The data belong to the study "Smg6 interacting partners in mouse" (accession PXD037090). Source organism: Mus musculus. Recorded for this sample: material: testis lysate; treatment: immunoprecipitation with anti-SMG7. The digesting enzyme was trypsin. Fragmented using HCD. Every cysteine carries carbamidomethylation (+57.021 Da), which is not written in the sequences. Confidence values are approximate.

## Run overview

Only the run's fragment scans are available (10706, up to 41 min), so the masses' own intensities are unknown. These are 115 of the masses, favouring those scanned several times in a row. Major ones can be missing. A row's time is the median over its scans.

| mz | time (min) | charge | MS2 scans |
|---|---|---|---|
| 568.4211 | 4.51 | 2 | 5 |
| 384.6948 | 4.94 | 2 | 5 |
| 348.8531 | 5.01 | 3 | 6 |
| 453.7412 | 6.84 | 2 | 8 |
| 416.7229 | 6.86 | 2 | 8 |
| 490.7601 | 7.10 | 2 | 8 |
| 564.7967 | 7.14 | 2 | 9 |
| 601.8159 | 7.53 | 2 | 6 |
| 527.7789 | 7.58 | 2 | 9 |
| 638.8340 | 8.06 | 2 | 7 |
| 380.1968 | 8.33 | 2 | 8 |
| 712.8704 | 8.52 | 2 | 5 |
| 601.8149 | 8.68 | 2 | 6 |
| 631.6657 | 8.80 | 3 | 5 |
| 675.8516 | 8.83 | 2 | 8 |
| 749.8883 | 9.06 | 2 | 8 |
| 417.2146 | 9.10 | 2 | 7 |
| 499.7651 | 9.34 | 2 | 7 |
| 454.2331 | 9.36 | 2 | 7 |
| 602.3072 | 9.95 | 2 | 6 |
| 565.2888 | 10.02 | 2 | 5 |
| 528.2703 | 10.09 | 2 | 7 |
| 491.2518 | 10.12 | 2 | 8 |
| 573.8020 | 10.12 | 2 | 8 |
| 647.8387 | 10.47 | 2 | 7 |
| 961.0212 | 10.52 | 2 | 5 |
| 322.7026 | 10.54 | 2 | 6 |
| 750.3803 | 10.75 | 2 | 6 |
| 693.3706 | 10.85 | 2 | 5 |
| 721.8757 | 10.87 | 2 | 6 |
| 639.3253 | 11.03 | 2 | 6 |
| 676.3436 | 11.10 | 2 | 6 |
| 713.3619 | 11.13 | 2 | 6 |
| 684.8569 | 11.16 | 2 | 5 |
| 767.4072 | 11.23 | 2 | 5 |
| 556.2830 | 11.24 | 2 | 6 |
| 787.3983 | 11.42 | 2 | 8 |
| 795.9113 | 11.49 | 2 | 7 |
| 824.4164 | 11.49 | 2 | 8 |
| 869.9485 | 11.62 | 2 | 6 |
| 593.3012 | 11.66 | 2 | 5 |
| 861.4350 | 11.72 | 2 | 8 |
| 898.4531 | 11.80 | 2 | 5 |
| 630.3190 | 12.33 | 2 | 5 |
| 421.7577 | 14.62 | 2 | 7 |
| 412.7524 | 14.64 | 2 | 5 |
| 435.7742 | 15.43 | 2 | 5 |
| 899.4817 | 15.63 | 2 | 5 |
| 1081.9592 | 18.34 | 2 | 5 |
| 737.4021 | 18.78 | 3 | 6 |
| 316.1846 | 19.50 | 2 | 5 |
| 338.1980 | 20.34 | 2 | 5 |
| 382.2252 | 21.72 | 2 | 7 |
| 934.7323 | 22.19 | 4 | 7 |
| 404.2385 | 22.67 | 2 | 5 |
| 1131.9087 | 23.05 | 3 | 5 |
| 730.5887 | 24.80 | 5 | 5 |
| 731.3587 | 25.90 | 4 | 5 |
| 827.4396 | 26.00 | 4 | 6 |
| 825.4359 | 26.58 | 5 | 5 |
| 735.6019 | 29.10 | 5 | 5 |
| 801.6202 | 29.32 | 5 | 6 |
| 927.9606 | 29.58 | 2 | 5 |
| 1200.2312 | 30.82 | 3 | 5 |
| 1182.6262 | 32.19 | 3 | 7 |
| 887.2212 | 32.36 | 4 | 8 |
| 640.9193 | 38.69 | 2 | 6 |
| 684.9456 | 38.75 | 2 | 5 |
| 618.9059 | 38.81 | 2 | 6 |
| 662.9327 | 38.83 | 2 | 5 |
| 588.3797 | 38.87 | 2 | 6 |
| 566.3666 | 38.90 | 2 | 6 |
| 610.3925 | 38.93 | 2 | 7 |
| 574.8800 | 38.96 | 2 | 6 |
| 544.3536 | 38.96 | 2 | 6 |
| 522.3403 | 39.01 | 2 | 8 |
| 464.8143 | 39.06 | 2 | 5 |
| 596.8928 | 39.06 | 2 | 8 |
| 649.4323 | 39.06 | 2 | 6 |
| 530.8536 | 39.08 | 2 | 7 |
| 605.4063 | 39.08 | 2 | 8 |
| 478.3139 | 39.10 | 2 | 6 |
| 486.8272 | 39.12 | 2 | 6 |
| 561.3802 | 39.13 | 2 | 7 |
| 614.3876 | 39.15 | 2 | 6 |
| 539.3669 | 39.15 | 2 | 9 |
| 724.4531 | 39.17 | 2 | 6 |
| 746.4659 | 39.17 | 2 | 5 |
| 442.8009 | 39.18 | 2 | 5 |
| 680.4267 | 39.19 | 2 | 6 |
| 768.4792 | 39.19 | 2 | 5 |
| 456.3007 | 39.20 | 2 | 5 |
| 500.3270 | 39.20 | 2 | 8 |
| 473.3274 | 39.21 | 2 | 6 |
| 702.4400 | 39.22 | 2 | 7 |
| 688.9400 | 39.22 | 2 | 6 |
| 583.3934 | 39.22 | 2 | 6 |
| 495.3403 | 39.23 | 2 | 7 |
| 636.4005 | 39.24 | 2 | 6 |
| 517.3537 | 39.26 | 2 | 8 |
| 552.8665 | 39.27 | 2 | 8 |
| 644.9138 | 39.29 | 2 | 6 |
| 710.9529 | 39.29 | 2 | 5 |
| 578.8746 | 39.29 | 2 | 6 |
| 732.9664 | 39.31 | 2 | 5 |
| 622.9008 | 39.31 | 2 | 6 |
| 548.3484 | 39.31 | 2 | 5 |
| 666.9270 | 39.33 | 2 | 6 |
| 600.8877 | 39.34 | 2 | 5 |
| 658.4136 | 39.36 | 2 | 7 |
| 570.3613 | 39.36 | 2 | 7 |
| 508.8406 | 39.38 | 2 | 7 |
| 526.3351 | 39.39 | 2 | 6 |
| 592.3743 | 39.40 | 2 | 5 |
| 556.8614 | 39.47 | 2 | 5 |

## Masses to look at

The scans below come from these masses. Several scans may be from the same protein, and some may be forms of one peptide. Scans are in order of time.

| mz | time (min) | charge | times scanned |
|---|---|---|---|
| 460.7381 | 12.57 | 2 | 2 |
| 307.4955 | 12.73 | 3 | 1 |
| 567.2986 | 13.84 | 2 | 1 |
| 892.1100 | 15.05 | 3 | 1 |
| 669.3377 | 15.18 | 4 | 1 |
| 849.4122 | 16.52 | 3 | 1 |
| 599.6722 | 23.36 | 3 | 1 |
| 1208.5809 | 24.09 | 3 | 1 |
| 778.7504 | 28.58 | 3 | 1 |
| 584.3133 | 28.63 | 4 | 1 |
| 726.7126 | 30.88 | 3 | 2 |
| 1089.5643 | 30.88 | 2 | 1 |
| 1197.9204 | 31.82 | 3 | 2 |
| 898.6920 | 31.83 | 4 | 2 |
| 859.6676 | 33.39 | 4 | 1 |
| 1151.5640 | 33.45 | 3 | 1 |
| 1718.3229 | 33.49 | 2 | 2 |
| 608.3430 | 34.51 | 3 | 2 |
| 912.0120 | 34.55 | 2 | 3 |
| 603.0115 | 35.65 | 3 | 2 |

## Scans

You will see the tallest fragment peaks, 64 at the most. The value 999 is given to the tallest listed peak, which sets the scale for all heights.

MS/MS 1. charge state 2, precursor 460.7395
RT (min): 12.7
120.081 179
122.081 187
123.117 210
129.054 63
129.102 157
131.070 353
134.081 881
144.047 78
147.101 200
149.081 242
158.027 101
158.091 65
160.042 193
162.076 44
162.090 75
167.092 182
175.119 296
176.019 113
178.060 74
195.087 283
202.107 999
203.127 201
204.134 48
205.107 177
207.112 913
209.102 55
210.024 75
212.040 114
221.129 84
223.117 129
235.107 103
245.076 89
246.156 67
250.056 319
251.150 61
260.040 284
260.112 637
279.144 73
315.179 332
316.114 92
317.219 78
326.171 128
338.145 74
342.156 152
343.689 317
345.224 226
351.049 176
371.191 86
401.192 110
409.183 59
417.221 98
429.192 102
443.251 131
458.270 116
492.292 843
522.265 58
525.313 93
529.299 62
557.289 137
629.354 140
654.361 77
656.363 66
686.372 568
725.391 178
Fragment ions: 175.119 is y1 +R | 246.156 is y2 +A | 345.224 is y3 +V | 492.292 is y4 +F | 629.354 is y5 +H | 315.179 is y5++ | 686.372 is y6 +G | 343.689 is y6++ | 417.221 is y7++ +F | 235.107 is b2 +SF | 429.192 is b4 +GH | 158.091 is y1-NH3 | 207.112 is a2 | 401.192 is a4 | 342.156 is int(FGH) | 120.081 is imm. F
ID: SFGHFVAR (prob. 99%)

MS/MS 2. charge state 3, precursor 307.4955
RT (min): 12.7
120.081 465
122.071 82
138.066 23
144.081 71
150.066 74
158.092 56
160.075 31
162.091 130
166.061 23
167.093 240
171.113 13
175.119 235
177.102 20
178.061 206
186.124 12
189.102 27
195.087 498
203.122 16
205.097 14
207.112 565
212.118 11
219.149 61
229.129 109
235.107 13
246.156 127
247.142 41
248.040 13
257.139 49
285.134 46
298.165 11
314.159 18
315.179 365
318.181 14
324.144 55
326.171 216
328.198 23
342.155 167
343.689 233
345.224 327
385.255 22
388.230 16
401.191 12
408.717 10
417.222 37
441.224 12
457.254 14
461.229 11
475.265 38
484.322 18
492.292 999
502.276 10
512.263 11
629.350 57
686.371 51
Same neutral mass as scan 1, in a different charge state and at about the same time. Shared peaks include that scan's y2, y3, y4, y5, y5++, y6, y6++ and y7++.
Fragment ions: 175.119 is y1 +R | 246.156 is y2 +A | 345.224 is y3 +V | 492.292 is y4 +F | 629.350 is y5 +H | 315.179 is y5++ | 686.371 is y6 +G | 343.689 is y6++ | 417.222 is y7++ +F | 235.107 is b2 +SF | 158.092 is y1-NH3 | 229.129 is y2-NH3 | 328.198 is y3-NH3 | 475.265 is y4-NH3 | 207.112 is a2 | 167.093 is int(GH-CO) | 171.113 is int(VA) | 177.102 is int(FG-CO) | 195.087 is int(GH) | 205.097 is int(FG) | 219.149 is int(FV-CO) | 247.142 is int(FV) | 257.139 is int(HF-CO) | 285.134 is int(HF) | 318.181 is int(FVA) | 342.155 is int(FGH) | 441.224 is int(GHFV) | 120.081 is imm. F
ID: SFGHFVAR (prob. 99%)

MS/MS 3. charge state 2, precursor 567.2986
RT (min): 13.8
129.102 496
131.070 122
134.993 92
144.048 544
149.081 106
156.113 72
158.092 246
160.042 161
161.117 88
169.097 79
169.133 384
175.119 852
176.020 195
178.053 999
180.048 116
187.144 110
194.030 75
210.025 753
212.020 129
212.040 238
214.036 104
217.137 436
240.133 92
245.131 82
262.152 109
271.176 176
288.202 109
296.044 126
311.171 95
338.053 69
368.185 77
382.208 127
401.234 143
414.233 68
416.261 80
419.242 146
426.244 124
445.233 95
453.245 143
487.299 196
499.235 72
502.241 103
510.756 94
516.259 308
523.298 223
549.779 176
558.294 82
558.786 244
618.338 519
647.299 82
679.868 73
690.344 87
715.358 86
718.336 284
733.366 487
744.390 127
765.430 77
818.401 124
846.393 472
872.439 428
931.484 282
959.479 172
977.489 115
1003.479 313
Fragment ions: 175.119 is y1 +R | 288.202 is y2 +L | 416.261 is y3 +Q | 487.299 is y4 +A | 618.338 is y5 +M | 733.366 is y6 +D | 445.233 is y7++ +R | 510.756 is y8++ +M | 245.131 is b2 +LM | 401.234 is b3 +R | 516.259 is b4 +D | 647.299 is b5 +M | 718.336 is b6 +A | 846.393 is b7 +Q | 959.479 is b8 +L | 158.092 is y1-NH3 | 271.176 is y2-NH3 | 715.358 is y6-H2O | 872.439 is y7-NH3 | 1003.479 is y8-NH3 | 502.241 is y8-NH3++ | 499.235 is b4-NH3 | 217.137 is a2 | 690.344 is a6 | 818.401 is a7 | 931.484 is a8 | 558.294 is prec-H2O++ | 558.786 is prec-NH3++
ID: LMRDMAQLR (prob. 99%)

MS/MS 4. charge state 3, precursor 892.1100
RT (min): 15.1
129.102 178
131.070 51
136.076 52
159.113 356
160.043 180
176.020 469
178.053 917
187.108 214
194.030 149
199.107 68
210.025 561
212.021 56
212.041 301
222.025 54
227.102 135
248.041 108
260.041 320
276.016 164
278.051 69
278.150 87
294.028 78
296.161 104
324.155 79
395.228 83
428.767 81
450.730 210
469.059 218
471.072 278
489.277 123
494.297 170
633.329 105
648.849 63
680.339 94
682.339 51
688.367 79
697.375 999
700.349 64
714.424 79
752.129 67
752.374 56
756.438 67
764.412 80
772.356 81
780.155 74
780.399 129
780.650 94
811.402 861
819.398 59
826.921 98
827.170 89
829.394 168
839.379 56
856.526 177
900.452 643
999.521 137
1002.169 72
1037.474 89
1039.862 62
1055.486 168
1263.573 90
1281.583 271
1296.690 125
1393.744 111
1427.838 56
Fragment ions: 489.277 is y4 | 900.452 is y8 | 450.730 is y8++ | 999.521 is y9 +V | 1296.690 is y12 +PTV | 648.849 is y12++ | 1393.744 is y13 +P | 697.375 is y13++ | 700.349 is b6 | 829.394 is b7 +E | 1055.486 is b9 +PE | 1281.583 is b11 +PE | 129.102 is y1-H2O | 688.367 is y13-H2O++ | 296.161 is b3-H2O | 682.339 is b6-H2O | 1037.474 is b9-H2O | 1263.573 is b11-H2O | 324.155 is int(PEP) | 395.228 is int(PPTV) | 494.297 is int(PPTVV)
ID: EALEKEEPEPEPPTVVPQADEGRK (prob. 90%)

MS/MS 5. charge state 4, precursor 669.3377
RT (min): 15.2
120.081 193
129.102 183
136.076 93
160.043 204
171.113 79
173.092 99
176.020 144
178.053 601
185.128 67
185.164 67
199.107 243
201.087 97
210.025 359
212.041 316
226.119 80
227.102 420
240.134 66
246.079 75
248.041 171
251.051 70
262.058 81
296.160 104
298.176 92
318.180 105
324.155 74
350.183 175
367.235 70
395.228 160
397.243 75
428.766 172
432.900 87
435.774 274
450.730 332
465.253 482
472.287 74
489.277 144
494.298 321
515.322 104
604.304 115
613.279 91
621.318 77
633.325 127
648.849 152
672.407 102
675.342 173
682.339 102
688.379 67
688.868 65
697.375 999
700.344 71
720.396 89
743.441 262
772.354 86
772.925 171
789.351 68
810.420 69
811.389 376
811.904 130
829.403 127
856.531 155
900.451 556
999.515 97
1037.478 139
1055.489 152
Same neutral mass as scan 4, in a different charge state and at about the same time. Shared peaks include that scan's b6, b9, y4, y8, y8++, y9, y12++ and y13++.
Fragment ions: 489.277 is y4 | 604.304 is y5 +D | 675.342 is y6 +A | 900.451 is y8 +PQ | 450.730 is y8++ | 999.515 is y9 +V | 648.849 is y12++ +PTV | 432.900 is y12+++ | 697.375 is y13++ +P | 465.253 is y13+++ | 810.420 is y15++ +PE | 201.087 is b2 +EA | 700.344 is b6 | 1055.489 is b9 +EPE | 129.102 is y1-H2O | 688.868 is y13-NH3++ | 296.160 is b3-H2O | 682.339 is b6-H2O | 811.389 is b7-H2O | 1037.478 is b9-H2O | 173.092 is a2 | 171.113 is int(PT-CO) | 185.128 is int(AL) | 199.107 is int(PT) | 226.119 is int(PQ) | 227.102 is int(EP) | 298.176 is int(PTV) | 324.155 is int(PEP) | 395.228 is int(PPTV) | 397.243 is int(PTVV) | 494.298 is int(PPTVV)
ID: EALEKEEPEPEPPTVVPQADEGRK (prob. 90%)

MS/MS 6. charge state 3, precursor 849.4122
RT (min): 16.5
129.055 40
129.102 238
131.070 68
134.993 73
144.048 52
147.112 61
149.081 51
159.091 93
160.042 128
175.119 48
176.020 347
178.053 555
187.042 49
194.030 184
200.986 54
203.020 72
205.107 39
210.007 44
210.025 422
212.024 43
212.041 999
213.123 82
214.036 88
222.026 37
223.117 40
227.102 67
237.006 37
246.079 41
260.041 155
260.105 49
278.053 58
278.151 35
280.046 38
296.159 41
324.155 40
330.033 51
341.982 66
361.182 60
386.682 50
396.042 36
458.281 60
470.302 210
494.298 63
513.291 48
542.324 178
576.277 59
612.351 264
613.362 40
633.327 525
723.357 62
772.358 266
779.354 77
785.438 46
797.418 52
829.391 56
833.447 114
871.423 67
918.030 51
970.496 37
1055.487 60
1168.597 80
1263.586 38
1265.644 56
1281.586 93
Compared with scan 4, this peptide measures about 128.09 Da lighter. Recurring here: scan 4's b7, b9 and b11. Moved by the same mass, divided by the ion's charge: that scan's y4 to 361.182 (y3 here), y8 to 772.358 (y7 here), y8++ to 386.682 (y7++ here), y9 to 871.423 (y8 here), y12 to 1168.597 (y11 here).
Fragment ions: 175.119 is y1 +R | 361.182 is y3 +EG | 772.358 is y7 | 386.682 is y7++ | 871.423 is y8 +V | 970.496 is y9 +V | 1168.597 is y11 +PT | 1265.644 is y12 +P | 633.327 is y12++ | 829.391 is b7 | 1055.487 is b9 +PE | 1281.586 is b11 +PE | 296.159 is b3-H2O | 324.155 is int(PEP) | 494.298 is int(PPTVV)
ID: EALEKEEPEPEPPTVVPQADEGR (prob. 90%)

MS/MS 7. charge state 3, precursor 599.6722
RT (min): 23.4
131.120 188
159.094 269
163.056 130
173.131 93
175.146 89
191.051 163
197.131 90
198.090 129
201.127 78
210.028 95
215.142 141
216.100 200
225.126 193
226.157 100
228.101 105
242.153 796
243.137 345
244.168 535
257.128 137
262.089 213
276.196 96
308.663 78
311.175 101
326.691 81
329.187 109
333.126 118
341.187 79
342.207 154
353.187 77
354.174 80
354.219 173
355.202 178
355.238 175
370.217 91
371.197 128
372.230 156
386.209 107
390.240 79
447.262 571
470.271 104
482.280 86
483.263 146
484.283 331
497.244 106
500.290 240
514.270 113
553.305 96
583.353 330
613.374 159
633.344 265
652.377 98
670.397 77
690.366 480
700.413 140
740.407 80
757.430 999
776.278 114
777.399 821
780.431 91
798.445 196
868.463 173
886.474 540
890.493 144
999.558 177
Fragment ions: 244.168 is y2 +PK | 372.230 is y3 +Q | 500.290 is y4 +Q | 613.374 is y5 +L | 700.413 is y6 +S | 757.430 is y7 +G | 886.474 is y8 +E | 999.558 is y9 +L | 242.153 is b2 +LQ | 355.238 is b3 +L | 484.283 is b4 +E | 583.353 is b5 +V | 798.445 is b7 +SQ | 226.157 is y2-H2O | 354.219 is y3-H2O | 355.202 is y3-NH3 | 482.280 is y4-H2O | 483.263 is y4-NH3 | 740.407 is y7-NH3 | 370.217 is y7-H2O++ | 868.463 is y8-H2O | 225.126 is b2-NH3 | 652.377 is b6-H2O | 780.431 is b7-H2O | 173.131 is int(SL-CO) | 198.090 is int(SQ-H2O) | 201.127 is int(SL) | 215.142 is int(LE-CO) | 216.100 is int(SQ) | 243.137 is int(LE) | 257.128 is int(QQ) | 311.175 is int(SQL-H2O) | 329.187 is int(SQL) | 342.207 is int(LEV) | 353.187 is int(QLE-H2O) | 371.197 is int(QLE) | 386.209 is int(GSLQ) | 470.271 is int(QLEV)
ID: LQLEVSQLEGSLQQPK (prob. 90%)

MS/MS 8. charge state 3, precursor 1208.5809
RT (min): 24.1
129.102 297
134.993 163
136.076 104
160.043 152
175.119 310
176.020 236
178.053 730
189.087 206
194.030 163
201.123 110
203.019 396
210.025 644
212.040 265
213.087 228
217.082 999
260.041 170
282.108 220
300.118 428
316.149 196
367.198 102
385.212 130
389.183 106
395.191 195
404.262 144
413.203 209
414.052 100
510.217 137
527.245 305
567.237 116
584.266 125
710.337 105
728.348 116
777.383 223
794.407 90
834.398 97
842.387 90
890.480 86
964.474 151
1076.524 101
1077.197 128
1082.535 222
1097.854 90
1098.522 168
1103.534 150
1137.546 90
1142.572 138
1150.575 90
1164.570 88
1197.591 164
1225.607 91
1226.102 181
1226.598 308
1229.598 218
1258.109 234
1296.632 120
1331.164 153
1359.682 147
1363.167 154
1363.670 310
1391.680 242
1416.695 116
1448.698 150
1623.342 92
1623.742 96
Fragment ions: 175.119 is y1 +R | 404.262 is y3 +TK | 1142.572 is y9 | 1137.546 is y20++ | 1229.598 is y22++ +PS | 1258.109 is y23++ +G | 1363.167 is y25++ +PL | 1391.680 is y26++ +G | 1448.698 is y27++ +N | 1103.534 is y31+++ | 217.082 is b2 +SE | 316.149 is b3 +V | 413.203 is b4 +P | 728.348 is b7 +DSL | 842.387 is b8 +N | 890.480 is y7-CH4SO | 1225.607 is y10-CH4SO | 1296.632 is y11-CH4SO | 1197.591 is y22-CH4SO++ | 1226.102 is y23-CH4SO++ | 1331.164 is y25-CH4SO++ | 1359.682 is y26-CH4SO++ | 1416.695 is y27-CH4SO++ | 395.191 is b4-H2O | 510.217 is b5-H2O | 710.337 is b7-H2O | 189.087 is a2 | 282.108 is int(PDS-H2O) | 300.118 is int(PDS) | 527.245 is int(PDSLN) | 584.266 is int(PDSLNG) | 1226.598 is y23-CH4SO++ iso1 | 1363.670 is y25++ iso1
ID: SEVPDSLNGPLGPSEASIASNLQAM(ox)STQM(ox)FQTKR (prob. 90%)

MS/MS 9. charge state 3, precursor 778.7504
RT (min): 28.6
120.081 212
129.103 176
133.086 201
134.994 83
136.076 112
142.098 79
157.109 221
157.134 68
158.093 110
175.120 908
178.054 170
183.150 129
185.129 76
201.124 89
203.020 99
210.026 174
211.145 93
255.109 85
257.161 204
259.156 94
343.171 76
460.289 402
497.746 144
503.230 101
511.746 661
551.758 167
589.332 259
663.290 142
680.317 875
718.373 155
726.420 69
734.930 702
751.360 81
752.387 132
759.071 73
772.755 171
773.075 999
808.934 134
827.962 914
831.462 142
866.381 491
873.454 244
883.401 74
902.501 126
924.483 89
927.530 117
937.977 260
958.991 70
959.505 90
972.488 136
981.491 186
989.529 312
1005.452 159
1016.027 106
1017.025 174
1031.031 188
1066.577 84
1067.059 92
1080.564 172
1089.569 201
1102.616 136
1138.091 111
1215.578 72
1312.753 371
Fragment ions: 175.120 is y1 +R | 460.289 is y4 +SVV | 589.332 is y5 +E | 718.373 is y6 +E | 831.462 is y7 +L | 902.501 is y8 +A | 989.529 is y9 +S | 1102.616 is y10 +L | 1312.753 is y12 +PL | 734.930 is y13++ +R | 827.962 is y15++ +AD | 1016.027 is y18++ +NFD | 1089.569 is y19++ +F | 680.317 is b5 | 751.360 is b6 +A | 866.381 is b7 +D | 511.746 is b8++ +R | 752.387 is b13++ | 808.934 is b14++ +L | 873.454 is b15++ +E | 937.977 is b16++ +E | 981.491 is b17++ +S | 1031.031 is b18++ +V | 1080.564 is b19++ +V | 157.109 is y1-H2O | 158.093 is y1-NH3 | 257.161 is y2-NH3 | 726.420 is y13-NH3++ | 663.290 is b5-NH3 | 1005.452 is b8-NH3 | 503.230 is b8-NH3++ | 551.758 is b9-NH3++ | 773.075 is prec-NH3+++ | 157.134 is int(AL-CO) | 183.150 is int(PL-CO) | 185.129 is int(AL) | 201.124 is int(LS) | 211.145 is int(PL) | 343.171 is int(ADR) | 120.081 is imm. F
ID: RFNFDADRPLLSALEESVVR (prob. 99%)

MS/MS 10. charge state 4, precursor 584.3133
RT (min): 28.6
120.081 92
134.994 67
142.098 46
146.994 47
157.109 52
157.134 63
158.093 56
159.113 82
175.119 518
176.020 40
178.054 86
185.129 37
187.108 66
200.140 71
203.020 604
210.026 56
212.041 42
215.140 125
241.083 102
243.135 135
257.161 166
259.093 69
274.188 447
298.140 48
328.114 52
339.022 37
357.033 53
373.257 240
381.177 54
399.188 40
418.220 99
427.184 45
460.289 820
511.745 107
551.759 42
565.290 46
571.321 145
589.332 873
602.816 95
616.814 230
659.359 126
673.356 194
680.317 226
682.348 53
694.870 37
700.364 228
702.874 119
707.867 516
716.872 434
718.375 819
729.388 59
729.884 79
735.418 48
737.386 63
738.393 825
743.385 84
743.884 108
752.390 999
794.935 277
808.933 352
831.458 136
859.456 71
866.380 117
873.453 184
Same neutral mass as scan 9, at another charge and at about the same time. The peaks in common include that scan's b13++, b14++, b15++, y1, y4, y5, y6 and y7.
Fragment ions: 175.119 is y1 +R | 274.188 is y2 +V | 373.257 is y3 +V | 460.289 is y4 +S | 589.332 is y5 +E | 718.375 is y6 +E | 831.458 is y7 +L | 418.220 is b3 +RFN | 565.290 is b4 +F | 680.317 is b5 +D | 866.380 is b7 +AD | 511.745 is b8++ +R | 616.814 is b10++ +PL | 673.356 is b11++ +L | 716.872 is b12++ +S | 752.390 is b13++ +A | 808.933 is b14++ +L | 873.453 is b15++ +E | 157.109 is y1-H2O | 158.093 is y1-NH3 | 257.161 is y2-NH3 | 571.321 is y5-H2O | 700.364 is y6-H2O | 551.759 is b9-NH3++ | 707.867 is b12-H2O++ | 743.385 is b13-H2O++ | 743.884 is b13-NH3++ | 157.134 is int(AL-CO) | 159.113 is int(SV-CO) | 185.129 is int(AL) | 187.108 is int(SV) | 215.140 is int(LE-CO) | 241.083 is int(EE-H2O) | 243.135 is int(LE) | 259.093 is int(EE) | 120.081 is imm. F
ID: RFNFDADRPLLSALEESVVR (prob. 99%)

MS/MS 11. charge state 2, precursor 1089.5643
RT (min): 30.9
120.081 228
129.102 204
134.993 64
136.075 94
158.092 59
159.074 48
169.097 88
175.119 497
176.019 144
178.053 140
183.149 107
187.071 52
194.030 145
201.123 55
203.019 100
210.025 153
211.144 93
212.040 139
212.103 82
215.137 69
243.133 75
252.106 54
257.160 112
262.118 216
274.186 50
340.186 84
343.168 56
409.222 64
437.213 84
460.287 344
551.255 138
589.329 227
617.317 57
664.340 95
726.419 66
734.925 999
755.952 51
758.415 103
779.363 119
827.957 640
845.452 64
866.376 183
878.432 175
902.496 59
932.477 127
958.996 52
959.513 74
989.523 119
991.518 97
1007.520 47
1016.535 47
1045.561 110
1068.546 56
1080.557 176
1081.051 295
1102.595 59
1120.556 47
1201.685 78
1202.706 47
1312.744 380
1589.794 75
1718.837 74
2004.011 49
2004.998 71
Relative to scan 10, this peptide measures about 156.11 Da lighter. Recurring here: that scan's y1, y2, y4 and y5. Shifted by that mass: that scan's b3 to 262.118 (b2 here).
Fragment ions: 175.119 is y1 +R | 274.186 is y2 +V | 460.287 is y4 +SV | 589.329 is y5 +E | 902.496 is y8 +ALE | 989.523 is y9 +S | 1312.744 is y12 +PLL | 734.925 is y13++ +R | 827.957 is y15++ +AD | 958.996 is y17++ +FD | 262.118 is b2 +FN | 866.376 is b7 | 1589.794 is b14 | 1718.837 is b15 +E | 2004.011 is b18 +SVV | 158.092 is y1-NH3 | 257.160 is y2-NH3 | 726.419 is y13-NH3++ | 1007.520 is y18-NH3++ | 1080.557 is prec-H2O++ | 1081.051 is prec-NH3++ | 159.074 is int(SA) | 183.149 is int(PL-CO) | 187.071 is int(DA) | 201.123 is int(LS) | 211.144 is int(PL) | 215.137 is int(LE-CO) | 243.133 is int(LE) | 120.081 is imm. F | 2004.998 is b18 iso1
ID: FNFDADRPLLSALEESVVR (prob. 99%)

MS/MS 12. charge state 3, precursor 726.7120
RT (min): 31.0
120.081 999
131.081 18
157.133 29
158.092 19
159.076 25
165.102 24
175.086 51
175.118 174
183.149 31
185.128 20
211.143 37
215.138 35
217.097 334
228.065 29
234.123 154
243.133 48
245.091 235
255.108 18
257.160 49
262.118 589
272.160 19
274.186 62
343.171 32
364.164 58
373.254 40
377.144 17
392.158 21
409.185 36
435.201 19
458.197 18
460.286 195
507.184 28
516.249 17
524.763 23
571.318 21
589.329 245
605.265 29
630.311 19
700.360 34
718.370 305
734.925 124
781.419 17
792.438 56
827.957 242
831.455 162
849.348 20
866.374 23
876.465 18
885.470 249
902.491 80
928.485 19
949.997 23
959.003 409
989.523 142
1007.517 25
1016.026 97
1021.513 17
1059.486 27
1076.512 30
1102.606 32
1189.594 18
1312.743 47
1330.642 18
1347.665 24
Same neutral mass as scan 11, in a different charge state and at about the same time. Shared peaks include that scan's y4, y5, y8, y9, y12, y13++, y15++ and y17++.
Fragment ions: 175.118 is y1 +R | 274.186 is y2 +V | 373.254 is y3 +V | 460.286 is y4 +S | 589.329 is y5 +E | 718.370 is y6 +E | 831.455 is y7 +L | 902.491 is y8 +A | 989.523 is y9 +S | 1102.606 is y10 +L | 1312.743 is y12 +PL | 734.925 is y13++ +R | 792.438 is y14++ +D | 827.957 is y15++ +A | 885.470 is y16++ +D | 959.003 is y17++ +F | 1016.026 is y18++ +N | 262.118 is b2 +FN | 409.185 is b3 +F | 866.374 is b7 | 1076.512 is b9 +PL | 1189.594 is b10 +L | 1347.665 is b12 +SA | 158.092 is y1-NH3 | 257.160 is y2-NH3 | 571.318 is y5-H2O | 700.360 is y6-H2O | 876.465 is y16-H2O++ | 949.997 is y17-H2O++ | 1007.517 is y18-NH3++ | 245.091 is b2-NH3 | 392.158 is b3-NH3 | 507.184 is b4-NH3 | 849.348 is b7-NH3 | 1059.486 is b9-NH3 | 1330.642 is b12-NH3 | 234.123 is a2 | 131.081 is int(SA-CO) | 157.133 is int(AL-CO) | 159.076 is int(SA) | 183.149 is int(PL-CO) | 185.128 is int(AL) | 211.143 is int(PL) | 215.138 is int(LE-CO) | 243.133 is int(LE) | 272.160 is int(LSA) | 343.171 is int(ADR) | 377.144 is int(NFD) | 458.197 is int(DADR) | 120.081 is imm. F
ID: FNFDADRPLLSALEESVVR (prob. 99%)

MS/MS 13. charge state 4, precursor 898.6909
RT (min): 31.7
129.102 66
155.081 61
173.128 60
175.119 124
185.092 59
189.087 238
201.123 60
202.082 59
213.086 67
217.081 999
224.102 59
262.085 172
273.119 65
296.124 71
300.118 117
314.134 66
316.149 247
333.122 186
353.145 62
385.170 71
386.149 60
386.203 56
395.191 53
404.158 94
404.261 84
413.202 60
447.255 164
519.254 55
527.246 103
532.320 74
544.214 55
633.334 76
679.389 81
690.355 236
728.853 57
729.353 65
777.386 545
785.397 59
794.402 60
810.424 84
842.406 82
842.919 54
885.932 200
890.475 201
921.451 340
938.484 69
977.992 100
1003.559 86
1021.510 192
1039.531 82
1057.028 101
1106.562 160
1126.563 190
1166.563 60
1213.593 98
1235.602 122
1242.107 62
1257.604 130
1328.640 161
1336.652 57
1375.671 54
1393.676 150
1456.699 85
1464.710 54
Compared with scan 8, the neutral mass is about 31.99 Da lighter. Shared peaks include that scan's b2, b3, b4, y1 and y3. Moved by the same mass, divided by the ion's charge: scan 8's y22++ to 1213.593, y23++ to 1242.107, y26++ to 1375.671.
Fragment ions: 175.119 is y1 +R | 404.261 is y3 +TK | 532.320 is y4 +Q | 679.389 is y5 +F | 810.424 is y6 +M | 938.484 is y7 +Q | 1039.531 is y8 +T | 1126.563 is y9 +S | 1257.604 is y10 +M | 1328.640 is y11 +A | 1456.699 is y12 +Q | 728.853 is y12++ | 785.397 is y13++ +L | 885.932 is y15++ +SN | 921.451 is y16++ +A | 977.992 is y17++ +I | 1021.510 is y18++ +S | 1057.028 is y19++ +A | 1213.593 is y22++ +PSE | 1242.107 is y23++ +G | 1375.671 is y26++ +GPL | 217.081 is b2 +SE | 316.149 is b3 +V | 413.202 is b4 +P | 1166.563 is b12 | 395.191 is b4-H2O | 189.087 is a2 | 155.081 is int(GP) | 173.128 is int(SL-CO) | 185.092 is int(PS) | 201.123 is int(SL) | 202.082 is int(SN) | 213.086 is int(PD) | 273.119 is int(ASN) | 296.124 is int(PSE-H2O) | 300.118 is int(PDS) | 314.134 is int(PSE) | 385.170 is int(PSEA) | 386.203 is int(IASN) | 527.246 is int(PDSLN) | 729.353 is y12++ iso1
ID: SEVPDSLNGPLGPSEASIASNLQAMSTQMFQTKR (prob. 99%)

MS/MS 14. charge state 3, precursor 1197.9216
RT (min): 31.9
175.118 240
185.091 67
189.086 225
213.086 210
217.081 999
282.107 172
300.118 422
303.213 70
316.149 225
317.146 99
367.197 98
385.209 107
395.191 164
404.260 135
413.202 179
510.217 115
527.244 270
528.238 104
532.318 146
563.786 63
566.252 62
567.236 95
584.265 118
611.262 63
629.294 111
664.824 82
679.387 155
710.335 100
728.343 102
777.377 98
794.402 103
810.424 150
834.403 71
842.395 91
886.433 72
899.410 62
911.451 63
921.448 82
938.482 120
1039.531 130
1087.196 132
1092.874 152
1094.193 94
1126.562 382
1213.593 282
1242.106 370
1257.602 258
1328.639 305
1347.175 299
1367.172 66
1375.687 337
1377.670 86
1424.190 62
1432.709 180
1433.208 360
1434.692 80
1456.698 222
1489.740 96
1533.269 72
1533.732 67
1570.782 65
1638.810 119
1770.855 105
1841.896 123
The same neutral mass as scan 13, in a different charge state and at about the same time. The peaks in common include scan 13's y9, y10, y11, y12, y16++, y22++, y23++ and y26++.
Fragment ions: 175.118 is y1 +R | 303.213 is y2 +K | 404.260 is y3 +T | 532.318 is y4 +Q | 679.387 is y5 +F | 810.424 is y6 +M | 938.482 is y7 +Q | 1039.531 is y8 +T | 1126.562 is y9 +S | 563.786 is y9++ | 1257.602 is y10 +M | 1328.639 is y11 +A | 664.824 is y11++ | 1456.698 is y12 +Q | 1770.855 is y15 +SNL | 1841.896 is y16 +A | 921.448 is y16++ | 1213.593 is y22++ | 1242.106 is y23++ +G | 1347.175 is y25++ +PL | 1375.687 is y26++ +G | 1432.709 is y27++ +N | 1638.810 is y31++ | 1092.874 is y31+++ | 217.081 is b2 +SE | 316.149 is b3 +V | 413.202 is b4 +P | 728.343 is b7 +DSL | 842.395 is b8 +N | 899.410 is b9 +G | 1367.172 is y26-NH3++ | 1424.190 is y27-NH3++ | 395.191 is b4-H2O | 510.217 is b5-H2O | 710.335 is b7-H2O | 189.086 is a2 | 385.209 is a4 | 185.091 is int(PS) | 213.086 is int(PD) | 282.107 is int(PDS-H2O) | 300.118 is int(PDS) | 317.146 is int(STQ) | 527.244 is int(PDSLN) | 584.265 is int(PDSLNG) | 1433.208 is y27++ iso1
ID: SEVPDSLNGPLGPSEASIASNLQAMSTQMFQTKR (prob. 99%)

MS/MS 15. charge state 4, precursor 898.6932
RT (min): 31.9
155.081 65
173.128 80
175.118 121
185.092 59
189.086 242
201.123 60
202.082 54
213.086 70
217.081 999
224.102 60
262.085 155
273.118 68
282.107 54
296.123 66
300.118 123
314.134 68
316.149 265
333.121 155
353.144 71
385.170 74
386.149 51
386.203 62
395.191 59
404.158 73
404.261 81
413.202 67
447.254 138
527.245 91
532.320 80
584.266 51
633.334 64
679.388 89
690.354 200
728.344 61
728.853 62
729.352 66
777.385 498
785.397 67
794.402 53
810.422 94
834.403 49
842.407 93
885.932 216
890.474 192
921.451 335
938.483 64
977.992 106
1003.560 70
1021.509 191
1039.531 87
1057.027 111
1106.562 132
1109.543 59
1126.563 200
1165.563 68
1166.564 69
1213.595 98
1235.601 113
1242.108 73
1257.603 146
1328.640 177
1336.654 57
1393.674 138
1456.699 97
The same neutral mass as scan 14, at another charge and at about the same time. Shared peaks include scan 14's y8, y9, y10, y11, y12, y16++, y22++ and y23++.
Fragment ions: 175.118 is y1 +R | 404.261 is y3 +TK | 532.320 is y4 +Q | 679.388 is y5 +F | 810.422 is y6 +M | 938.483 is y7 +Q | 1039.531 is y8 +T | 1126.563 is y9 +S | 1257.603 is y10 +M | 1328.640 is y11 +A | 1456.699 is y12 +Q | 728.853 is y12++ | 785.397 is y13++ +L | 885.932 is y15++ +SN | 921.451 is y16++ +A | 977.992 is y17++ +I | 1021.509 is y18++ +S | 1057.027 is y19++ +A | 1213.595 is y22++ +PSE | 1242.108 is y23++ +G | 217.081 is b2 +SE | 316.149 is b3 +V | 413.202 is b4 +P | 728.344 is b7 +DSL | 1109.543 is b11 | 1166.564 is b12 +G | 395.191 is b4-H2O | 189.086 is a2 | 155.081 is int(GP) | 173.128 is int(SL-CO) | 185.092 is int(PS) | 201.123 is int(SL) | 202.082 is int(SN) | 213.086 is int(PD) | 273.118 is int(ASN) | 282.107 is int(PDS-H2O) | 296.123 is int(PSE-H2O) | 300.118 is int(PDS) | 314.134 is int(PSE) | 385.170 is int(PSEA) | 386.203 is int(IASN) | 527.245 is int(PDSLN) | 584.266 is int(PDSLNG) | 729.352 is y12++ iso1
ID: SEVPDSLNGPLGPSEASIASNLQAMSTQMFQTKR (prob. 99%)

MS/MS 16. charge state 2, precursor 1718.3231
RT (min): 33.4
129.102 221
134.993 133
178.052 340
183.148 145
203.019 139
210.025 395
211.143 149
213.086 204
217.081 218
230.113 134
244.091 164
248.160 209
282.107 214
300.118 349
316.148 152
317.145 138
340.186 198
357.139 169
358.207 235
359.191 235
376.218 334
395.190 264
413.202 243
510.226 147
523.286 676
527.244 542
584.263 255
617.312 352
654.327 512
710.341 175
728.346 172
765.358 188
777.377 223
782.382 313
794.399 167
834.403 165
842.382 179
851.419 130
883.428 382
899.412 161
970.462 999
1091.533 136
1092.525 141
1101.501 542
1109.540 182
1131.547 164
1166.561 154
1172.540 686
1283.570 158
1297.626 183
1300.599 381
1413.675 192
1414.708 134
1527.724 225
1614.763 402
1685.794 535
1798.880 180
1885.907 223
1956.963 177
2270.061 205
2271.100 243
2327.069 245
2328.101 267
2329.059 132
Compared with scan 13, this peptide measures about 156.10 Da lighter. The peaks in common include that scan's b2, b3, b4 and b12. Shifted by that mass: that scan's y3 to 248.160 (y2 here), y4 to 376.218 (y3 here), y5 to 523.286 (y4 here), y6 to 654.327 (y5 here), y7 to 782.382 (y6 here).
Fragment ions: 248.160 is y2 +TK | 376.218 is y3 +Q | 523.286 is y4 +F | 654.327 is y5 +M | 782.382 is y6 +Q | 883.428 is y7 +T | 970.462 is y8 +S | 1101.501 is y9 +M | 1172.540 is y10 +A | 1300.599 is y11 +Q | 1413.675 is y12 +L | 1527.724 is y13 +N | 1614.763 is y14 +S | 1685.794 is y15 +A | 1798.880 is y16 +I | 1885.907 is y17 +S | 1956.963 is y18 +A | 2270.061 is y21 +PSE | 2327.069 is y22 +G | 1297.626 is y25++ +GPL | 217.081 is b2 +SE | 316.148 is b3 +V | 413.202 is b4 +P | 728.346 is b7 +DSL | 842.382 is b8 +N | 899.412 is b9 +G | 1109.540 is b11 +PL | 1166.561 is b12 +G | 129.102 is y1-H2O | 358.207 is y3-H2O | 359.191 is y3-NH3 | 765.358 is y6-NH3 | 1283.570 is y11-NH3 | 395.190 is b4-H2O | 710.341 is b7-H2O | 1091.533 is b11-H2O | 1092.525 is b11-NH3 | 183.148 is int(PL-CO) | 211.143 is int(PL) | 213.086 is int(PD) | 230.113 is int(TQ) | 282.107 is int(PDS-H2O) | 300.118 is int(PDS) | 317.145 is int(STQ) | 527.244 is int(PDSLN) | 584.263 is int(PDSLNG)
ID: SEVPDSLNGPLGPSEASIASNLQAMSTQMFQTK (prob. 99%)

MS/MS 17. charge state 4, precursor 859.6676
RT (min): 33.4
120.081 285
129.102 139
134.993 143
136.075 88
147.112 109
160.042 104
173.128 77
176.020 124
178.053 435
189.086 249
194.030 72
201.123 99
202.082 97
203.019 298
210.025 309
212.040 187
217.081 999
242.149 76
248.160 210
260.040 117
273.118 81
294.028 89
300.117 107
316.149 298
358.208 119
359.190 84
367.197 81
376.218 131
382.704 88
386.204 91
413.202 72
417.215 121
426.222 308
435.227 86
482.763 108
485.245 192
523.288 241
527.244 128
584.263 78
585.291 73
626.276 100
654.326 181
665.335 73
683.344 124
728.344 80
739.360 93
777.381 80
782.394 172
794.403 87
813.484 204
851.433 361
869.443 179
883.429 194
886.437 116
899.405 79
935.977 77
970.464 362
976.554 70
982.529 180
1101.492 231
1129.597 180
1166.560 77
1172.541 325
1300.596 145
The same neutral mass as scan 16, in a different charge state and at about the same time. Shared peaks include scan 16's y2, y3, y4, y5, y7, y8, y10 and y11.
Fragment ions: 147.112 is y1 +K | 248.160 is y2 +T | 376.218 is y3 +Q | 523.288 is y4 +F | 654.326 is y5 +M | 883.429 is y7 +TQ | 970.464 is y8 +S | 1172.541 is y10 +AM | 1300.596 is y11 +Q | 217.081 is b2 +SE | 316.149 is b3 +V | 413.202 is b4 +P | 728.344 is b7 +DSL | 899.405 is b9 +NG | 1166.560 is b12 +PLG | 129.102 is y1-H2O | 358.208 is y3-H2O | 359.190 is y3-NH3 | 189.086 is a2 | 173.128 is int(SL-CO) | 201.123 is int(SL) | 202.082 is int(SN) | 242.149 is int(LQ) | 273.118 is int(ASN) | 300.117 is int(PDS) | 386.204 is int(IASN) | 527.244 is int(PDSLN) | 584.263 is int(PDSLNG) | 120.081 is imm. F
ID: SEVPDSLNGPLGPSEASIASNLQAMSTQMFQTK (prob. 99%)

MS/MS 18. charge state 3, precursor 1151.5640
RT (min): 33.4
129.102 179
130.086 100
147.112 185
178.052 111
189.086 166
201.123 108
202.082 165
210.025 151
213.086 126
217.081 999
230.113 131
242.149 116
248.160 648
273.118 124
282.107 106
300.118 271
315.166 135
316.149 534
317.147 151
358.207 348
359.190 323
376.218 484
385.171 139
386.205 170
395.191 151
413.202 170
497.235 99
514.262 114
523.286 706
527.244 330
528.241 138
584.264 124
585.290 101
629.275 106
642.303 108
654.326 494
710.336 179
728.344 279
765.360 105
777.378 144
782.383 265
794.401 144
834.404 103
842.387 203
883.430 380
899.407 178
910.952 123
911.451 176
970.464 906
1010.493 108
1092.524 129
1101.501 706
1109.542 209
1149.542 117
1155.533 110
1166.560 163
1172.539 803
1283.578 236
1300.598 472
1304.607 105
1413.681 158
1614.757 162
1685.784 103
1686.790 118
Fragment ions: 147.112 is y1 +K | 248.160 is y2 +T | 376.218 is y3 +Q | 523.286 is y4 +F | 654.326 is y5 +M | 782.383 is y6 +Q | 883.430 is y7 +T | 970.464 is y8 +S | 1101.501 is y9 +M | 1172.539 is y10 +A | 1300.598 is y11 +Q | 1413.681 is y12 +L | 1614.757 is y14 +SN | 1685.784 is y15 +A | 217.081 is b2 +SE | 316.149 is b3 +V | 413.202 is b4 +P | 728.344 is b7 +DSL | 842.387 is b8 +N | 899.407 is b9 +G | 1109.542 is b11 +PL | 1166.560 is b12 +G | 129.102 is y1-H2O | 130.086 is y1-NH3 | 358.207 is y3-H2O | 359.190 is y3-NH3 | 765.360 is y6-NH3 | 1283.578 is y11-NH3 | 395.191 is b4-H2O | 710.336 is b7-H2O | 1092.524 is b11-NH3 | 1149.542 is b12-NH3 | 189.086 is a2 | 201.123 is int(SL) | 202.082 is int(SN) | 213.086 is int(PD) | 230.113 is int(TQ) | 242.149 is int(LQ) | 273.118 is int(ASN) | 282.107 is int(PDS-H2O) | 300.118 is int(PDS) | 315.166 is int(SLN) | 317.147 is int(STQ) | 386.205 is int(IASN) | 527.244 is int(PDSLN) | 584.264 is int(PDSLNG) | 1686.790 is y15 iso1
ID: SEVPDSLNGPLGP(ox)SEASIASNLQAMSTQMFQTK as its M+1 isotope (prob. 99%)

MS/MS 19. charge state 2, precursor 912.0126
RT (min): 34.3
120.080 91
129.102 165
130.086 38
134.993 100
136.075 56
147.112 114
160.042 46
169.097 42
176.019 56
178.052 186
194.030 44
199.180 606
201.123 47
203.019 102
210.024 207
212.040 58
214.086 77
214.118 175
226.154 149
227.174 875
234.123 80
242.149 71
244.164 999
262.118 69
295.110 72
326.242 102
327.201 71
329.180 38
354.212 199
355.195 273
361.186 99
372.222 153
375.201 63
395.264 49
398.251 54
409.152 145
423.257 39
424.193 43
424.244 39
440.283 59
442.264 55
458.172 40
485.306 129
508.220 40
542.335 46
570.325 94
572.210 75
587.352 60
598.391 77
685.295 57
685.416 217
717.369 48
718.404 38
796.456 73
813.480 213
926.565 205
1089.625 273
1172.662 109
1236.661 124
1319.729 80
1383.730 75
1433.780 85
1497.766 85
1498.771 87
Fragment ions: 147.112 is y1 +K | 244.164 is y2 +P | 372.222 is y3 +Q | 485.306 is y4 +L | 598.391 is y5 +L | 685.416 is y6 +S | 813.480 is y7 +Q | 926.565 is y8 +L | 1089.625 is y9 +Y | 1236.661 is y10 +M(ox) | 1383.730 is y11 +F | 1497.766 is y12 +N | 227.174 is b2 +LL | 326.242 is b3 +V | 440.283 is b4 +N | 587.352 is b5 +F | 129.102 is y1-H2O | 130.086 is y1-NH3 | 226.154 is y2-H2O | 354.212 is y3-H2O | 355.195 is y3-NH3 | 796.456 is y7-NH3 | 1172.662 is y10-CH4SO | 1319.729 is y11-CH4SO | 423.257 is b4-NH3 | 570.325 is b5-NH3 | 1433.780 is b12-H2O | 199.180 is a2 | 201.123 is int(SL) | 214.118 is int(VN) | 234.123 is int(NF-CO) | 242.149 is int(LQ) | 262.118 is int(NF) | 295.110 is int(FM(ox)) | 327.201 is int(LVN) | 329.180 is int(LQS) | 361.186 is int(VNF) | 409.152 is int(NFM(ox)) | 442.264 is int(LQSL) | 458.172 is int(FM(ox)Y) | 508.220 is int(VNFM(ox)) | 120.080 is imm. F | 136.075 is imm. Y | 1498.771 is y12 iso1
ID: LLVNFM(ox)YLQSLLQPK (prob. 99%)

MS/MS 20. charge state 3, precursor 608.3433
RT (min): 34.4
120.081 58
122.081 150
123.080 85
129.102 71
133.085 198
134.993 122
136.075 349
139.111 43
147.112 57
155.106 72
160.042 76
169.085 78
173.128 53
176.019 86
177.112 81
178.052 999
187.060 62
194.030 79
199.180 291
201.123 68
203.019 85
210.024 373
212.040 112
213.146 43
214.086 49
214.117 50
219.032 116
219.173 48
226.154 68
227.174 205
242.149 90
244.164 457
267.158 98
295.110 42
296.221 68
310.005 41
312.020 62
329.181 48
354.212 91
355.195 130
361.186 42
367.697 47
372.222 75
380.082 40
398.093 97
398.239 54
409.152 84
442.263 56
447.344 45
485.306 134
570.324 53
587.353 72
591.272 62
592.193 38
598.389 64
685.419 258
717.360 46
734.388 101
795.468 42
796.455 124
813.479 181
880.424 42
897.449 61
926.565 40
The same neutral mass as scan 19, in a different charge state and at about the same time. Recurring here: scan 19's y1, y2, y3, y4, y5, y6, y7 and y8.
Fragment ions: 147.112 is y1 +K | 244.164 is y2 +P | 372.222 is y3 +Q | 485.306 is y4 +L | 598.389 is y5 +L | 685.419 is y6 +S | 813.479 is y7 +Q | 926.565 is y8 +L | 227.174 is b2 +LL | 587.353 is b5 +VNF | 734.388 is b6 +M(ox) | 897.449 is b7 +Y | 129.102 is y1-H2O | 226.154 is y2-H2O | 354.212 is y3-H2O | 355.195 is y3-NH3 | 795.468 is y7-H2O | 796.455 is y7-NH3 | 398.239 is y7-H2O++ | 570.324 is b5-NH3 | 717.360 is b6-NH3 | 880.424 is b7-NH3 | 199.180 is a2 | 173.128 is int(SL-CO) | 201.123 is int(SL) | 214.117 is int(VN) | 242.149 is int(LQ) | 295.110 is int(FM(ox)) | 329.181 is int(LQS) | 361.186 is int(VNF) | 409.152 is int(NFM(ox)) | 442.263 is int(LQSL) | 120.081 is imm. F | 136.075 is imm. Y
ID: LLVNFM(ox)YLQSLLQPK (prob. 99%)

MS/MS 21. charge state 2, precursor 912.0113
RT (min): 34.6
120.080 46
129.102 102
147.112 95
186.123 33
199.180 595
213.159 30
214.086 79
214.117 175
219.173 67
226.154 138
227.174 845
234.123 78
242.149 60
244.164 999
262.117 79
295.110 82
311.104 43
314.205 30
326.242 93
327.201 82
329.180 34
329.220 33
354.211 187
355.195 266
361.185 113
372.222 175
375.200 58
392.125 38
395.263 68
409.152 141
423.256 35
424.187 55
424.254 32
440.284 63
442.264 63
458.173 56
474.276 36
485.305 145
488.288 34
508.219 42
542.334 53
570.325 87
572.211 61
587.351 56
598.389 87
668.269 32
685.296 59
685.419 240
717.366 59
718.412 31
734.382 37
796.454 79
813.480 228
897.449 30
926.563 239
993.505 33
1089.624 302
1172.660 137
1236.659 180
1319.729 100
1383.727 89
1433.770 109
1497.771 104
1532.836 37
Same neutral mass as scan 20, at another charge and at about the same time. The peaks in common include scan 20's y1, y2, y3, y4, y5, y6, y7 and y8.
Fragment ions: 147.112 is y1 +K | 244.164 is y2 +P | 372.222 is y3 +Q | 485.305 is y4 +L | 598.389 is y5 +L | 685.419 is y6 +S | 813.480 is y7 +Q | 926.563 is y8 +L | 1089.624 is y9 +Y | 1236.659 is y10 +M(ox) | 1383.727 is y11 +F | 1497.771 is y12 +N | 227.174 is b2 +LL | 326.242 is b3 +V | 440.284 is b4 +N | 587.351 is b5 +F | 734.382 is b6 +M(ox) | 897.449 is b7 +Y | 129.102 is y1-H2O | 226.154 is y2-H2O | 354.211 is y3-H2O | 355.195 is y3-NH3 | 796.454 is y7-NH3 | 1172.660 is y10-CH4SO | 1319.729 is y11-CH4SO | 1532.836 is y13-CH4SO | 423.256 is b4-NH3 | 570.325 is b5-NH3 | 717.366 is b6-NH3 | 993.505 is b8-NH3 | 1433.770 is b12-H2O | 199.180 is a2 | 186.123 is int(VN-CO) | 213.159 is int(LV) | 214.117 is int(VN) | 234.123 is int(NF-CO) | 242.149 is int(LQ) | 262.117 is int(NF) | 295.110 is int(FM(ox)) | 311.104 is int(M(ox)Y) | 314.205 is int(SLL) | 327.201 is int(LVN) | 329.180 is int(LQS) | 361.185 is int(VNF) | 409.152 is int(NFM(ox)) | 424.187 is int(M(ox)YL) | 442.264 is int(LQSL) | 458.173 is int(FM(ox)Y) | 508.219 is int(VNFM(ox)) | 572.211 is int(NFM(ox)Y) | 120.080 is imm. F
ID: LLVNFM(ox)YLQSLLQPK (prob. 99%)

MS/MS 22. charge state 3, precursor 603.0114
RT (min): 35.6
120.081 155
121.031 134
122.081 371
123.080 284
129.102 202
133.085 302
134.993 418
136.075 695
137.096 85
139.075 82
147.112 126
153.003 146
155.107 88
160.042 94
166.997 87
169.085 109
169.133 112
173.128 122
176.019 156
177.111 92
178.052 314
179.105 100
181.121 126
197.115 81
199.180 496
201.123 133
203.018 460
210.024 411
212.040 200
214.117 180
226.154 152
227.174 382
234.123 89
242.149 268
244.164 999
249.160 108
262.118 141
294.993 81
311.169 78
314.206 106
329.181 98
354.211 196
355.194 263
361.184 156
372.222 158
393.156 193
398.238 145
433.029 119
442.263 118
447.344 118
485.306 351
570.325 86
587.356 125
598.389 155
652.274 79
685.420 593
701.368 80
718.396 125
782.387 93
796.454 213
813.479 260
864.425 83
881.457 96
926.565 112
Against scan 21, the neutral mass is about 16.00 Da lighter. The peaks in common include scan 21's y1, y2, y3, y4, y5, y6, y7 and y8. Shifted by that mass: scan 21's b6 to 718.396, b7 to 881.457.
Fragment ions: 147.112 is y1 +K | 244.164 is y2 +P | 372.222 is y3 +Q | 485.306 is y4 +L | 598.389 is y5 +L | 685.420 is y6 +S | 813.479 is y7 +Q | 926.565 is y8 +L | 227.174 is b2 +LL | 587.356 is b5 +VNF | 718.396 is b6 +M | 881.457 is b7 +Y | 129.102 is y1-H2O | 226.154 is y2-H2O | 354.211 is y3-H2O | 355.194 is y3-NH3 | 796.454 is y7-NH3 | 398.238 is y7-H2O++ | 570.325 is b5-NH3 | 701.368 is b6-NH3 | 864.425 is b7-NH3 | 199.180 is a2 | 173.128 is int(SL-CO) | 201.123 is int(SL) | 214.117 is int(VN) | 234.123 is int(NF-CO) | 242.149 is int(LQ) | 262.118 is int(NF) | 311.169 is int(LQS-H2O) | 314.206 is int(SLL) | 329.181 is int(LQS) | 361.184 is int(VNF) | 393.156 is int(NFM) | 442.263 is int(LQSL) | 120.081 is imm. F | 136.075 is imm. Y
ID: LLVNFMYLQSLLQPK (prob. 99%)

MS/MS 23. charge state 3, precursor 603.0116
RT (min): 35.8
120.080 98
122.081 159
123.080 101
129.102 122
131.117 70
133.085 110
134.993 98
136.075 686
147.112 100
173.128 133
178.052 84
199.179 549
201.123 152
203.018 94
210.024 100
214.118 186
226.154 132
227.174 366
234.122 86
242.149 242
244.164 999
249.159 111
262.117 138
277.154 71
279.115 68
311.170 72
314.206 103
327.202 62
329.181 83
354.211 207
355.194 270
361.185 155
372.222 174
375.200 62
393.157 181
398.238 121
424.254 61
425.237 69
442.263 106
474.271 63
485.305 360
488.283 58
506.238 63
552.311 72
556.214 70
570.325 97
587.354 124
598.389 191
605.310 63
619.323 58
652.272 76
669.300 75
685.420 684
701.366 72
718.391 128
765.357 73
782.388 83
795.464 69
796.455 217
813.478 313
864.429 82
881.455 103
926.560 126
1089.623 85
Same precursor as scan 22 and at about the same time. Recurring here: that scan's y1, y2, y3, y4, y5, y6, y7 and y8.
Fragment ions: 147.112 is y1 +K | 244.164 is y2 +P | 372.222 is y3 +Q | 485.305 is y4 +L | 598.389 is y5 +L | 685.420 is y6 +S | 813.478 is y7 +Q | 926.560 is y8 +L | 1089.623 is y9 +Y | 227.174 is b2 +LL | 587.354 is b5 +VNF | 718.391 is b6 +M | 881.455 is b7 +Y | 129.102 is y1-H2O | 226.154 is y2-H2O | 354.211 is y3-H2O | 355.194 is y3-NH3 | 795.464 is y7-H2O | 796.455 is y7-NH3 | 398.238 is y7-H2O++ | 570.325 is b5-NH3 | 701.366 is b6-NH3 | 864.429 is b7-NH3 | 199.179 is a2 | 173.128 is int(SL-CO) | 201.123 is int(SL) | 214.118 is int(VN) | 234.122 is int(NF-CO) | 242.149 is int(LQ) | 249.159 is int(YL-CO) | 262.117 is int(NF) | 277.154 is int(YL) | 279.115 is int(FM) | 311.170 is int(LQS-H2O) | 314.206 is int(SLL) | 327.202 is int(LVN) | 329.181 is int(LQS) | 361.185 is int(VNF) | 393.157 is int(NFM) | 442.263 is int(LQSL) | 474.271 is int(LVNF) | 120.080 is imm. F | 136.075 is imm. Y
ID: LLVNFMYLQSLLQPK (prob. 99%)

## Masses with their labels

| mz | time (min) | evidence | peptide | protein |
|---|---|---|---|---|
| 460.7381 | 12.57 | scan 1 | SFGHFVAR | Smg5 |
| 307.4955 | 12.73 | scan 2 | SFGHFVAR | Smg5 |
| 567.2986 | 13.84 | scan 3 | LMRDMAQLR | Smg5 |
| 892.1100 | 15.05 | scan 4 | EALEKEEPEPEPPTVVPQADEGRK | Smg5 |
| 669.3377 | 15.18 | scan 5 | EALEKEEPEPEPPTVVPQADEGRK | Smg5 |
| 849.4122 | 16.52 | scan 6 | EALEKEEPEPEPPTVVPQADEGR | Smg5 |
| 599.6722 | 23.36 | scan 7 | LQLEVSQLEGSLQQPK | Smg5 |
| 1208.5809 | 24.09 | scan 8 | SEVPDSLNGPLGPSEASIASNLQAM(ox)STQM(ox)FQTKR | Smg5 |
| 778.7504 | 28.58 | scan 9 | RFNFDADRPLLSALEESVVR | Smg5 |
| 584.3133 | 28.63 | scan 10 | RFNFDADRPLLSALEESVVR | Smg5 |
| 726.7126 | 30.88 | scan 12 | FNFDADRPLLSALEESVVR | Smg5 |
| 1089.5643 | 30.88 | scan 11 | FNFDADRPLLSALEESVVR | Smg5 |
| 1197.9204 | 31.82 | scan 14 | SEVPDSLNGPLGPSEASIASNLQAMSTQMFQTKR | Smg5 |
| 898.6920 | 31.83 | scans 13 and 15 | SEVPDSLNGPLGPSEASIASNLQAMSTQMFQTKR | Smg5 |
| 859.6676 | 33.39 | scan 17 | SEVPDSLNGPLGPSEASIASNLQAMSTQMFQTK | Smg5 |
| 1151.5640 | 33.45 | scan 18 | SEVPDSLNGPLGP(ox)SEASIASNLQAMSTQMFQTK as its M+1 isotope | Smg5 |
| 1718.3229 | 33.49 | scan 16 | SEVPDSLNGPLGPSEASIASNLQAMSTQMFQTK | Smg5 |
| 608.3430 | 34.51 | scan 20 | LLVNFM(ox)YLQSLLQPK | Smg5 |
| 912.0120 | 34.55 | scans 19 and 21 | LLVNFM(ox)YLQSLLQPK | Smg5 |
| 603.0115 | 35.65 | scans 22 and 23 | LLVNFMYLQSLLQPK | Smg5 |

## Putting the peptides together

- Scans 1, 2, 3, 4, 5, 6, 7, 8, 9, 10, 11, 12, 13, 14, 15, 16, 17, 18, 19, 20, 21, 22 and 23: 10 peptides of Nonsense-mediated mRNA decay factor SMG5 (Smg5, Q6ZPY2). These scans cover residues 287-301, 425-448, 547-580, 747-766, 772-779 and 825-849 of its 1017 residues.